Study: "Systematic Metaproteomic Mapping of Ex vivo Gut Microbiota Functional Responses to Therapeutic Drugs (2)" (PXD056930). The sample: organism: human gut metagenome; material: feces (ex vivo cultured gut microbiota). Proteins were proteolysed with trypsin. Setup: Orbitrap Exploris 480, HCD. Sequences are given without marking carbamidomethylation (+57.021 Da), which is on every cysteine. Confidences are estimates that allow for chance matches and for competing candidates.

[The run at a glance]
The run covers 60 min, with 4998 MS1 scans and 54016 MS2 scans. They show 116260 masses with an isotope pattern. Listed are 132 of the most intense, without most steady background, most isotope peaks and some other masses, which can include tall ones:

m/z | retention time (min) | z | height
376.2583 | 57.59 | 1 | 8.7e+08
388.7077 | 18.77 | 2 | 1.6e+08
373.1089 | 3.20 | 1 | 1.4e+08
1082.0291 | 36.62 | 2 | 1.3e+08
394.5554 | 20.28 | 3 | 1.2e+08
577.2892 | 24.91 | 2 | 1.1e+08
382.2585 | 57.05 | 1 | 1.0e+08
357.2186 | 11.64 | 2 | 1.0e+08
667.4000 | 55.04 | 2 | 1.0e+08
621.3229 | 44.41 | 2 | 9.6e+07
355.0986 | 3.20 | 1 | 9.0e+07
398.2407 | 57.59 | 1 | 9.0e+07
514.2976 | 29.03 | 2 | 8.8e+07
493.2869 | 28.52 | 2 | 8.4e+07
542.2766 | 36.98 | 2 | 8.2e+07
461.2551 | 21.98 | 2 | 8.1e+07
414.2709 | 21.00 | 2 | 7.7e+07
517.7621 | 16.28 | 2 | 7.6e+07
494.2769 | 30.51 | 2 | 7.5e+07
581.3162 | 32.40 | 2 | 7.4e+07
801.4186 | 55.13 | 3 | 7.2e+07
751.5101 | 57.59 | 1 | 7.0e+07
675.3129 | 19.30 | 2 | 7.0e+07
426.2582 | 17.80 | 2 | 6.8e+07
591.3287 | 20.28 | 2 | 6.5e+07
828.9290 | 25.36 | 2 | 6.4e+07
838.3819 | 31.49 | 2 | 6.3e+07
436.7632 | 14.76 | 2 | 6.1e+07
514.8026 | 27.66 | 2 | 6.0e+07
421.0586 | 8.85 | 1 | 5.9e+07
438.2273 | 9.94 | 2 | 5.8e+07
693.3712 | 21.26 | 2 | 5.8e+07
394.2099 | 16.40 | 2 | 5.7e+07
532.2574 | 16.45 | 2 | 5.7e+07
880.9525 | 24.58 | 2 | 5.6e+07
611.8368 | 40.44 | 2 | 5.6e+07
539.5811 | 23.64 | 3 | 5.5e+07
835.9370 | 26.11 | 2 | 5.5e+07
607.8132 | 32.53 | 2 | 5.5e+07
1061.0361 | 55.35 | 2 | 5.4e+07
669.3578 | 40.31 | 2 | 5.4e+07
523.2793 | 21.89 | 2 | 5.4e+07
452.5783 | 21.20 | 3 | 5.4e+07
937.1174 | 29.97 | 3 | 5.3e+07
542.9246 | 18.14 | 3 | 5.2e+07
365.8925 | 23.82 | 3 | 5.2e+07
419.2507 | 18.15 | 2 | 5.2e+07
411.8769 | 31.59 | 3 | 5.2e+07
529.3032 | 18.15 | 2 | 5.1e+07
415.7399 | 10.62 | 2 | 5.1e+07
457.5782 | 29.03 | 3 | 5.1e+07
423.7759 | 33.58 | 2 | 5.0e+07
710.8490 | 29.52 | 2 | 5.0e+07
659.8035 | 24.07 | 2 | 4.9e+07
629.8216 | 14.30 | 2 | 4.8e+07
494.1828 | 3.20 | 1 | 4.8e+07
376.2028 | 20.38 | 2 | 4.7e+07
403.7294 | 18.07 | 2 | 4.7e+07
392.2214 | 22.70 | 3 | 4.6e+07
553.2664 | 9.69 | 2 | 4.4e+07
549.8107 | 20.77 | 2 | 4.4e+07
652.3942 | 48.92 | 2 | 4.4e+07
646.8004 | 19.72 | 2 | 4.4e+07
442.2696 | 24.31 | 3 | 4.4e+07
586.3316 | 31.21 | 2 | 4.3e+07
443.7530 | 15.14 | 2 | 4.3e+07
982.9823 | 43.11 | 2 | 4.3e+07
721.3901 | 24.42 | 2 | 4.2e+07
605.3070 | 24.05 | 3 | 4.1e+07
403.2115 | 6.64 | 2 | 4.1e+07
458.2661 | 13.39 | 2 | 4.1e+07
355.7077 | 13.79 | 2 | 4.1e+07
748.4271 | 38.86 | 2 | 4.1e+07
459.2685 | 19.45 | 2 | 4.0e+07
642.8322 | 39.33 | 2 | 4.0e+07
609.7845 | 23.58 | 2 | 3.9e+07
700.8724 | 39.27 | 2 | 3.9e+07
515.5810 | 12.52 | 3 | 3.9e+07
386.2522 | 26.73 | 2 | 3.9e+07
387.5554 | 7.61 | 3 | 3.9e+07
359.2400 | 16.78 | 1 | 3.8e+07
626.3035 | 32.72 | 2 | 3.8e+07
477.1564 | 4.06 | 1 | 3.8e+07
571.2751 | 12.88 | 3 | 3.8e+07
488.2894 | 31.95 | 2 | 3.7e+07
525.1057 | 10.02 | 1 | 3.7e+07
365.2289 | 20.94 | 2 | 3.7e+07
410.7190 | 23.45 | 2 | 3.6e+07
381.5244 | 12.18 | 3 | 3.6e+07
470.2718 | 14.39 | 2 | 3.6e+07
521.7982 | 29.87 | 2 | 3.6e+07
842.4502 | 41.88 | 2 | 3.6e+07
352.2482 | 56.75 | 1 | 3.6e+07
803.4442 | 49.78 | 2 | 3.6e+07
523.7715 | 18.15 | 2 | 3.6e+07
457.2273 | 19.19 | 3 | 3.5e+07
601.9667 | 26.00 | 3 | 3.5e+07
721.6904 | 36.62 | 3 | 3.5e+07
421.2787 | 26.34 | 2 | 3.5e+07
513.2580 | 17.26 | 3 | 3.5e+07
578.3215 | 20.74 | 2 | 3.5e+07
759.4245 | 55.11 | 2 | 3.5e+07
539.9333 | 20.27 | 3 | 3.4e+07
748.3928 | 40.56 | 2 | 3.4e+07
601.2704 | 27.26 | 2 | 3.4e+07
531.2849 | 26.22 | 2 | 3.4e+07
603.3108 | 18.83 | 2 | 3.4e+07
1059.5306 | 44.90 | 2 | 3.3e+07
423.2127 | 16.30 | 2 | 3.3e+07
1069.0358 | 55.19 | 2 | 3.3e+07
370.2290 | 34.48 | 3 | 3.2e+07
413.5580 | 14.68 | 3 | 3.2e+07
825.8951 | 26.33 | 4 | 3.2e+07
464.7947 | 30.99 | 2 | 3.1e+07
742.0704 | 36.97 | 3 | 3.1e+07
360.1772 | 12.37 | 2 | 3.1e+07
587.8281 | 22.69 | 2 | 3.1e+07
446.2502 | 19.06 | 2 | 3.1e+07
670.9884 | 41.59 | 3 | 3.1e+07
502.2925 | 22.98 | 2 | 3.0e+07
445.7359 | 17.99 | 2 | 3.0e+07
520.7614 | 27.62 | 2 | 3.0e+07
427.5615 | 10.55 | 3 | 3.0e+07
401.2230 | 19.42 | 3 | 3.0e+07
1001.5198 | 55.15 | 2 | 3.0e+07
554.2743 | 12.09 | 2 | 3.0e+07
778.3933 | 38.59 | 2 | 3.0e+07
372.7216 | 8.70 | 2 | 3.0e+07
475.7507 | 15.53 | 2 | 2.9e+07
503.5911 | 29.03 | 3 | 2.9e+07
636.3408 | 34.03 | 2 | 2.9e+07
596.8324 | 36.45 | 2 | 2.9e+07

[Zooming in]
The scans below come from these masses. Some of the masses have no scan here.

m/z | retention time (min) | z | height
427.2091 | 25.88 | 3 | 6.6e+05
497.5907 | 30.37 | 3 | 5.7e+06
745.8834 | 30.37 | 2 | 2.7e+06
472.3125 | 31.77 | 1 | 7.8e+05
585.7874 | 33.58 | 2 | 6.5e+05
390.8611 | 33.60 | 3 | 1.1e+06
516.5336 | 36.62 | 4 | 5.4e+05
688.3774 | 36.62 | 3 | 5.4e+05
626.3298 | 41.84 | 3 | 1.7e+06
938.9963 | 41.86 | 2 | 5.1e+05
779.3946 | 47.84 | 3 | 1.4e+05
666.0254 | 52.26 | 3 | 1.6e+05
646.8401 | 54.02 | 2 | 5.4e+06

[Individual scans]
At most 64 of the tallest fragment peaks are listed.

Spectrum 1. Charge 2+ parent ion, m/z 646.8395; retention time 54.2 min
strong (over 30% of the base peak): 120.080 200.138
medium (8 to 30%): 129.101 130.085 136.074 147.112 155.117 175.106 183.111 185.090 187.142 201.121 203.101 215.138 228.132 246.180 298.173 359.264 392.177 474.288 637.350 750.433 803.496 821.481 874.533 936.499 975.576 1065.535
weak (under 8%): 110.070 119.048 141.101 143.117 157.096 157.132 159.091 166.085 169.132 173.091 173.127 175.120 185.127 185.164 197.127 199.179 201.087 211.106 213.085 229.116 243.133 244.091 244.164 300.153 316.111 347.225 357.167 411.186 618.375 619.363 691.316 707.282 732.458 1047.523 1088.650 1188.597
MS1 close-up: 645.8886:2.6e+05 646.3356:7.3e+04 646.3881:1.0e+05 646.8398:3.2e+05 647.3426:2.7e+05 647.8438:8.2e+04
Proposed sequence: NLEDALYDLVK 0.99
Labelled peaks: 129.101 y(1)-H2O, 130.085 y(1)-NH3, 136.074 immonium Y, 147.112 y(1), 157.132 internal-AL-CO, 185.127 internal-AL, 200.138 a(2), 201.121 internal-DL-CO, 211.106 b(2)-NH3, 215.138 internal-LE-CO, 228.132 b(2), 229.116 internal-DL, 243.133 internal-LE, 246.180 y(2), 300.153 internal-DAL, 316.111 internal-EDA, 359.264 y(3), 392.177 internal-LYD, 474.288 y(4), 637.350 y(5), 750.433 y(6), 821.481 y(7), 936.499 y(8), 1047.523 y(9)-H2O, 1065.535 y(9)

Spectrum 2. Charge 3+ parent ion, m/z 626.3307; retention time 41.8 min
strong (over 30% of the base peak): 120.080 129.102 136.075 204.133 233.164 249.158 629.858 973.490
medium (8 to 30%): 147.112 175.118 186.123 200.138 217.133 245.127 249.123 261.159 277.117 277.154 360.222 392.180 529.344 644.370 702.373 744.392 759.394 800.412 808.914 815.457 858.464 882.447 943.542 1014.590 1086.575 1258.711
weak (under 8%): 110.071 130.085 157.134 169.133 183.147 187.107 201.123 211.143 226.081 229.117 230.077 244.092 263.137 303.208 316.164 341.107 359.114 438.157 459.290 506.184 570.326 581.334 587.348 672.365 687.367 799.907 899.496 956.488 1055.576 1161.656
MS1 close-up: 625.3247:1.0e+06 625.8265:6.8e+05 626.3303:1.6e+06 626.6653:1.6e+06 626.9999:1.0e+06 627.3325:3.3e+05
Proposed sequence: IFENDPFAKLDQVGVGK 0.99
Labelled peaks: 120.080 immonium F, 129.102 y(1)-H2O, 130.085 y(1)-NH3, 147.112 y(1), 186.123 y(2)-H2O, 187.107 y(2)-NH3, 200.138 internal-AK, 201.123 internal-LD-CO, 204.133 y(2), 217.133 internal-PF-CO, 226.081 internal-EN-H2O, 229.117 internal-LD, 230.077 internal-ND, 233.164 a(2), 244.092 internal-EN, 245.127 internal-PF, 249.123 internal-FE-CO, 261.159 b(2), 277.117 internal-FE, 316.164 internal-PFA, 360.222 y(4), 459.290 y(5), 506.184 internal-FEND, 570.326 y(6)-NH3, 581.334 y(11)++, 587.348 y(6), 629.858 y(12)++, 672.365 internal-PFAKLD, 687.367 y(13)++, 702.373 y(7), 744.392 y(14)++, 799.907 y(15)-H2O++, 800.412 y(15)-H2O++ iso1, 808.914 y(15)++, 815.457 y(8), 882.447 y(16)++, 1014.590 y(10), 1161.656 y(11), 1258.711 y(12)

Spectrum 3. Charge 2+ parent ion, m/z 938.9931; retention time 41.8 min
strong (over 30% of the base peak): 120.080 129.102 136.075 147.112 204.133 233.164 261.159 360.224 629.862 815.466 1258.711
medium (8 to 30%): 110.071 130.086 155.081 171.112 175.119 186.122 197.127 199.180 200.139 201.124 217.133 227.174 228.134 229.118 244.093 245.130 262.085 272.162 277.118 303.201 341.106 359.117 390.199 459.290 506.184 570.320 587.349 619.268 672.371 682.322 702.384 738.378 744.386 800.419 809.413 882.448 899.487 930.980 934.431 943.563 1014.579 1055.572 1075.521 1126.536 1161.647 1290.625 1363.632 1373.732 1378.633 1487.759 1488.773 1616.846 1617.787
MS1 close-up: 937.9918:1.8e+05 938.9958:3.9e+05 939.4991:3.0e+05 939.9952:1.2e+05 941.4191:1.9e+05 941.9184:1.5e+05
The same neutral mass as scan 2, at another charge and at about the same time. The peaks in common include scan 2's y(7), y(8), y(10), y(11), y(12), y(12)++, y(14)++ and y(16)++.
Proposed sequence: IFENDPFAKLDQVGVGK 0.99
Labelled peaks: 120.080 immonium F, 129.102 y(1)-H2O, 130.086 y(1)-NH3, 147.112 y(1), 186.122 y(2)-H2O, 200.139 internal-AK, 201.124 internal-LD-CO, 204.133 y(2), 217.133 internal-PF-CO, 228.134 internal-QV, 229.118 internal-LD, 233.164 a(2), 244.093 internal-EN, 245.130 internal-PF, 261.159 b(2), 277.118 internal-FE, 303.201 y(3), 341.106 internal-END-H2O, 359.117 internal-END, 360.224 y(4), 390.199 b(3), 459.290 y(5), 506.184 internal-FEND, 570.320 y(6)-NH3, 587.349 y(6), 619.268 b(5), 629.862 y(12)++, 672.371 internal-PFAKLD, 702.384 y(7), 744.386 y(14)++, 800.419 y(15)-NH3++, 815.466 y(8), 882.448 y(16)++, 934.431 b(8), 943.563 y(9), 1014.579 y(10), 1161.647 y(11), 1258.711 y(12), 1290.625 b(11), 1373.732 y(13), 1487.759 y(14), 1488.773 y(14) iso1, 1616.846 y(15)

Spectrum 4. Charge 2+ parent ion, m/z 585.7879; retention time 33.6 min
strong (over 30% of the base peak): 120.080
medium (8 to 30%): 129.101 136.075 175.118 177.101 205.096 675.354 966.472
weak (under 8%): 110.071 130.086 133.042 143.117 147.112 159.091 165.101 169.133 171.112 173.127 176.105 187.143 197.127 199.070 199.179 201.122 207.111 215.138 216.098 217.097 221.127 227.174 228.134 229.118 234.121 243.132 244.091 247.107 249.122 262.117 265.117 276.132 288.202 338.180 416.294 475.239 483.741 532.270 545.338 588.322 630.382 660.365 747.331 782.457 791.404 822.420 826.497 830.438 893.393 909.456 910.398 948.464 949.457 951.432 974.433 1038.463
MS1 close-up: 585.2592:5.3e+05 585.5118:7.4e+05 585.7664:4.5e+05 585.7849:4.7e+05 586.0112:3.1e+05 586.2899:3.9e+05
Proposed sequence: GFGSFSLHYR 0.99
Labelled peaks: 110.071 immonium H, 120.080 immonium F, 136.075 immonium Y, 173.127 internal-SL-CO, 175.118 y(1), 177.101 a(2), 201.122 internal-SL, 205.096 b(2), 234.121 a(3), 262.117 b(3), 338.180 y(2), 475.239 y(3), 483.741 y(8)++, 588.322 y(4), 675.354 y(5), 822.420 y(6), 909.456 y(7), 948.464 y(8)-H2O, 949.457 y(8)-NH3, 966.472 y(8)
Likely co-fragmented peptide: FNEYAGRGEFESCMDELRK [z=4] - 147.112 y(1), 416.294 y(3), 545.338 y(4), 660.365 y(5), 791.404 y(6), 951.432 y(7), 1038.463 y(8)

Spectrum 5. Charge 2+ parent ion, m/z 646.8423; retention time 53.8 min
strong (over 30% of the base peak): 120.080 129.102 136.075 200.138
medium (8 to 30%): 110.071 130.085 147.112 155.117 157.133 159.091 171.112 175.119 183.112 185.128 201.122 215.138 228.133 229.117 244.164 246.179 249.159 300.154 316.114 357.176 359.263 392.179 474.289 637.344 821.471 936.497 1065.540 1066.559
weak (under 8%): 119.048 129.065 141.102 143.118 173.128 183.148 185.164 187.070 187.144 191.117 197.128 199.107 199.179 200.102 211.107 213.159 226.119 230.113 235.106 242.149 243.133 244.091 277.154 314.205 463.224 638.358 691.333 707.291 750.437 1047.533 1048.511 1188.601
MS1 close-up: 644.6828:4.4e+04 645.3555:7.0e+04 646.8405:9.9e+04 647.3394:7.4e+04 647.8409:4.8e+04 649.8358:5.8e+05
The same precursor as scan 1 and at about the same time. The peaks in common include scan 1's y(1), y(2), y(3), y(4), y(6), y(7), y(8) and y(9).
Proposed sequence: NLEDALYDLVK 0.99
Labelled peaks: 129.102 y(1)-H2O, 130.085 y(1)-NH3, 136.075 immonium Y, 147.112 y(1), 157.133 internal-AL-CO, 185.128 internal-AL, 185.164 internal-LV-CO, 187.070 internal-DA, 200.138 a(2), 201.122 internal-DL-CO, 211.107 b(2)-NH3, 213.159 internal-LV, 215.138 internal-LE-CO, 228.133 b(2), 229.117 internal-DL, 243.133 internal-LE, 246.179 y(2), 249.159 internal-LY-CO, 277.154 internal-LY, 300.154 internal-DAL, 316.114 internal-EDA, 357.176 b(3), 359.263 y(3), 392.179 internal-LYD, 474.289 y(4), 750.437 y(6), 821.471 y(7), 936.497 y(8), 1047.533 y(9)-H2O, 1048.511 y(9)-NH3, 1065.540 y(9)

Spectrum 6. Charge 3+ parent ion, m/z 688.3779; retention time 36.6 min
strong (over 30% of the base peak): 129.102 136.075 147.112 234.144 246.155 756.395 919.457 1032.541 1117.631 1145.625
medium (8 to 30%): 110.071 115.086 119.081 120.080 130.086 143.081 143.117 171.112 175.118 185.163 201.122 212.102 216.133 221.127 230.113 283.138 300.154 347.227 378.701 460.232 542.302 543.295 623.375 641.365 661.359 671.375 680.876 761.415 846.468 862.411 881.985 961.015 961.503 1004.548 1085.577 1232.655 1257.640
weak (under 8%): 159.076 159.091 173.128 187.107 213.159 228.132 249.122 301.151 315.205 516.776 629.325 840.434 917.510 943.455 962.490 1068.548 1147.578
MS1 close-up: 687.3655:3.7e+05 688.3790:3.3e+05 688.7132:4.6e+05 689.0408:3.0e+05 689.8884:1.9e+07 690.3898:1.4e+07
Proposed sequence: AASAAGLSIHVPFAPGRVDAR 0.99
Labelled peaks: 110.071 immonium H, 115.086 a(2), 120.080 immonium F, 143.081 b(2), 175.118 y(1), 212.102 b(3)-H2O, 230.113 b(3), 246.155 y(2), 283.138 b(4)-H2O, 301.151 b(4), 543.295 y(10)++, 629.325 b(8), 661.359 y(12)++, 761.415 y(14)++, 846.468 y(16)++, 881.985 y(17)++, 917.510 y(18)++, 961.015 y(19)++, 1068.548 y(10)-NH3, 1085.577 y(10)

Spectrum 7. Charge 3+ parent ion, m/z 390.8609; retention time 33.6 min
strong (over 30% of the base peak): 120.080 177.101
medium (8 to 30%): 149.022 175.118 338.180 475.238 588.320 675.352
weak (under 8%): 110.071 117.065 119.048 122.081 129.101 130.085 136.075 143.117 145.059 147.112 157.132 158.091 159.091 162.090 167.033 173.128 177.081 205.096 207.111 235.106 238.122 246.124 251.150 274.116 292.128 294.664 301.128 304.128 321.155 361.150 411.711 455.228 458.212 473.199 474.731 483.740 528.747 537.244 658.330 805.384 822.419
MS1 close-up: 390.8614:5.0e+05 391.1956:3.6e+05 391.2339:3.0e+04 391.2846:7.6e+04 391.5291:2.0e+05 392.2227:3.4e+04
The same neutral mass as scan 4, in a different charge state and at about the same time. Recurring here: scan 4's b(2), y(1), y(2), y(3), y(4), y(5), y(6) and y(8)++.
Proposed sequence: GFGSFSLHYR 0.99
Labelled peaks: 110.071 immonium H, 117.065 internal-GS-CO, 120.080 immonium F, 136.075 immonium Y, 145.059 internal-GS, 158.091 y(1)-NH3, 175.118 y(1), 177.101 a(2), 205.096 b(2), 207.111 internal-SF-CO, 235.106 internal-SF, 238.122 y(3)++, 251.150 internal-LH, 274.116 internal-FGS-H2O, 292.128 internal-FGS, 294.664 y(4)++, 301.128 internal-HY, 321.155 y(2)-NH3, 338.180 y(2), 411.711 y(6)++, 455.228 y(7)++, 458.212 y(3)-NH3, 474.731 y(8)-H2O++, 475.238 y(3), 483.740 y(8)++, 588.320 y(4), 658.330 y(5)-NH3, 675.352 y(5), 805.384 y(6)-NH3, 822.419 y(6)

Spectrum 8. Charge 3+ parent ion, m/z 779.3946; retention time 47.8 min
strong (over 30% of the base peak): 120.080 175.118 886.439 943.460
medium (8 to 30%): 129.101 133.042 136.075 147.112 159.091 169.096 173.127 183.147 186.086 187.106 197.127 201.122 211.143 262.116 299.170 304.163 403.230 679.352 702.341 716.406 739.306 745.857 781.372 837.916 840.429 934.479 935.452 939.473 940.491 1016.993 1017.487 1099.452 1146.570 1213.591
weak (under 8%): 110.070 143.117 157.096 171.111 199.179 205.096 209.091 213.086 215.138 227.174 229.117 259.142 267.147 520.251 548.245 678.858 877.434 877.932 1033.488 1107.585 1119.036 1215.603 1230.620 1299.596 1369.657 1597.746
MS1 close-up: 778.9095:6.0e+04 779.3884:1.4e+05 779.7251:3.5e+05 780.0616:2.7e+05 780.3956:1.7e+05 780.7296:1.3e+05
Proposed sequence: VGFFNPIASGAEEETRLDLDR 0.90
Labelled peaks: 120.080 immonium F, 129.101 a(2), 157.096 b(2), 175.118 y(1), 183.147 internal-PI-CO, 201.122 internal-LD-CO, 205.096 internal-GF, 211.143 internal-PI, 229.117 internal-LD, 262.116 internal-FN, 304.163 b(3), 403.230 y(3), 548.245 b(5)-NH3, 702.341 y(12)++, 745.857 y(13)++, 781.372 y(14)++, 837.916 y(15)++, 877.434 y(16)-H2O++, 877.932 y(16)-NH3++, 886.439 y(16)++, 943.460 y(17)++, 1016.993 y(18)++, 1017.487 y(18)++ iso1, 1119.036 y(20)++, 1146.570 y(9)

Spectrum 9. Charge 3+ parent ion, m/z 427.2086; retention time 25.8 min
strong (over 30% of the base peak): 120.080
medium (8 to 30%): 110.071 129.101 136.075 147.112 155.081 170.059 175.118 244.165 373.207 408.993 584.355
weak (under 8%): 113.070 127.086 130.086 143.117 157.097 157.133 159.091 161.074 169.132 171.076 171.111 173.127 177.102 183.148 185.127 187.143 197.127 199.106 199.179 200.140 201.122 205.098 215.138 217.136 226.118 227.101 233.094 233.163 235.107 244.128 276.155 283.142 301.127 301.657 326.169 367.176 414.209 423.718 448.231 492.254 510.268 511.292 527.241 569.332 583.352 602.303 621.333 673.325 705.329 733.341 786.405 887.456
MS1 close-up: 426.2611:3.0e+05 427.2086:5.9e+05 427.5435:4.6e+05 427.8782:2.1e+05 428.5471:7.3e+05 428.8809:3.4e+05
Proposed sequence: FGGMTIYHPEK 0.99
Labelled peaks: 110.071 immonium H, 120.080 immonium F, 129.101 y(1)-H2O, 130.086 y(1)-NH3, 136.075 immonium Y, 147.112 y(1), 177.102 a(2), 187.143 internal-TI-CO, 197.127 internal-TI-H2O, 199.106 internal-PE-CO, 205.098 b(2), 215.138 internal-TI, 227.101 internal-PE, 233.094 internal-MT, 276.155 y(2), 301.127 internal-YH, 373.207 y(3), 414.209 internal-IYH, 492.254 y(4)-H2O, 510.268 y(4), 673.325 y(5), 786.405 y(6), 887.456 y(7)

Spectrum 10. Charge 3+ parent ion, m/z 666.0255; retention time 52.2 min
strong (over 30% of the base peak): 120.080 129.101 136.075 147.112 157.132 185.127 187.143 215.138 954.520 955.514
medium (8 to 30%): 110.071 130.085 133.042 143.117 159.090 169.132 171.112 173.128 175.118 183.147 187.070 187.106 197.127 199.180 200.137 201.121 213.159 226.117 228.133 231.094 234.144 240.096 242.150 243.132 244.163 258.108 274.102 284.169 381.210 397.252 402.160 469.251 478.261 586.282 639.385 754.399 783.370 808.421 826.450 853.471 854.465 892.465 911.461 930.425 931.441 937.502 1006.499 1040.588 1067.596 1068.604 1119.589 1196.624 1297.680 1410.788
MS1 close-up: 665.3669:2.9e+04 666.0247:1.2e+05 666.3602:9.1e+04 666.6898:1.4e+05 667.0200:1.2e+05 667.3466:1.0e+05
Proposed sequence: LASGEQLTELTVDEILHK 0.99
Labelled peaks: 110.071 immonium H, 129.101 y(1)-H2O, 130.085 y(1)-NH3, 147.112 y(1), 157.132 a(2), 185.127 b(2), 244.163 a(3), 274.102 internal-SGE, 284.169 y(2), 397.252 y(3), 402.160 internal-SGEQ, 469.251 y(8)-NH3++, 586.282 b(6), 639.385 y(5), 754.399 y(6), 783.370 b(8)-NH3, 853.471 y(7), 937.502 y(8)-NH3, 954.520 y(8), 1067.596 y(9), 1068.604 y(9) iso1, 1196.624 y(10), 1297.680 y(11), 1410.788 y(12)

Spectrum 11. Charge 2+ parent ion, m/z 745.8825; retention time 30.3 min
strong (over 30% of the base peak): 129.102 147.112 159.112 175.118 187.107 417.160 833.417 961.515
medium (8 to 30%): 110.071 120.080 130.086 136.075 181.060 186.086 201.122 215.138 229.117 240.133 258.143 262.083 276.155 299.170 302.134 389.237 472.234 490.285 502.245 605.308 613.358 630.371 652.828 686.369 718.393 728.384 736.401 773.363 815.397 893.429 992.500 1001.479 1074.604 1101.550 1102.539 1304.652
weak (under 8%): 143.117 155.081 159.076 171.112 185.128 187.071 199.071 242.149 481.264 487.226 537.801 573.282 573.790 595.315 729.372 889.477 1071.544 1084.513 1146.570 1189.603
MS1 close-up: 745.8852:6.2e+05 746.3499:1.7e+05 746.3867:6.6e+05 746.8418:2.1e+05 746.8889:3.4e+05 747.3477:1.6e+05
Proposed sequence: SVDDIKDLDTLEK 0.99
Labelled peaks: 129.102 y(1)-H2O, 130.086 y(1)-NH3, 147.112 y(1), 159.112 a(2), 187.107 b(2), 201.122 internal-DI-CO, 215.138 internal-TL, 229.117 internal-DI, 258.143 y(2)-H2O, 276.155 y(2), 302.134 b(3), 389.237 y(3), 417.160 b(4), 472.234 internal-DDIK, 481.264 y(8)++, 490.285 y(4), 537.801 y(9)++, 595.315 y(10)++, 605.308 y(5), 652.828 y(11)++, 718.393 y(6), 773.363 b(7), 833.417 y(7), 961.515 y(8), 1001.479 b(9), 1074.604 y(9), 1084.513 b(10)-H2O, 1304.652 y(11)

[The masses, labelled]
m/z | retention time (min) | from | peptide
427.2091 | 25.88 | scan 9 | FGGMTIYHPEK
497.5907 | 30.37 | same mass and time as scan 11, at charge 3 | SVDDIKDLDTLEK
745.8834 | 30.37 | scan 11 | SVDDIKDLDTLEK
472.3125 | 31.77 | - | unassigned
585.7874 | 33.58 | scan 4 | GFGSFSLHYR
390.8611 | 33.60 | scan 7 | GFGSFSLHYR
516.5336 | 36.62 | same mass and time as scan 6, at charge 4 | AASAAGLSIHVPFAPGRVDAR
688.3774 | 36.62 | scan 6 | AASAAGLSIHVPFAPGRVDAR
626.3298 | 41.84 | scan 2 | IFENDPFAKLDQVGVGK
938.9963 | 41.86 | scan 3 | IFENDPFAKLDQVGVGK
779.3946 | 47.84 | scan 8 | VGFFNPIASGAEEETRLDLDR
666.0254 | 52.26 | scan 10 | LASGEQLTELTVDEILHK
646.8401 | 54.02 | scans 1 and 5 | NLEDALYDLVK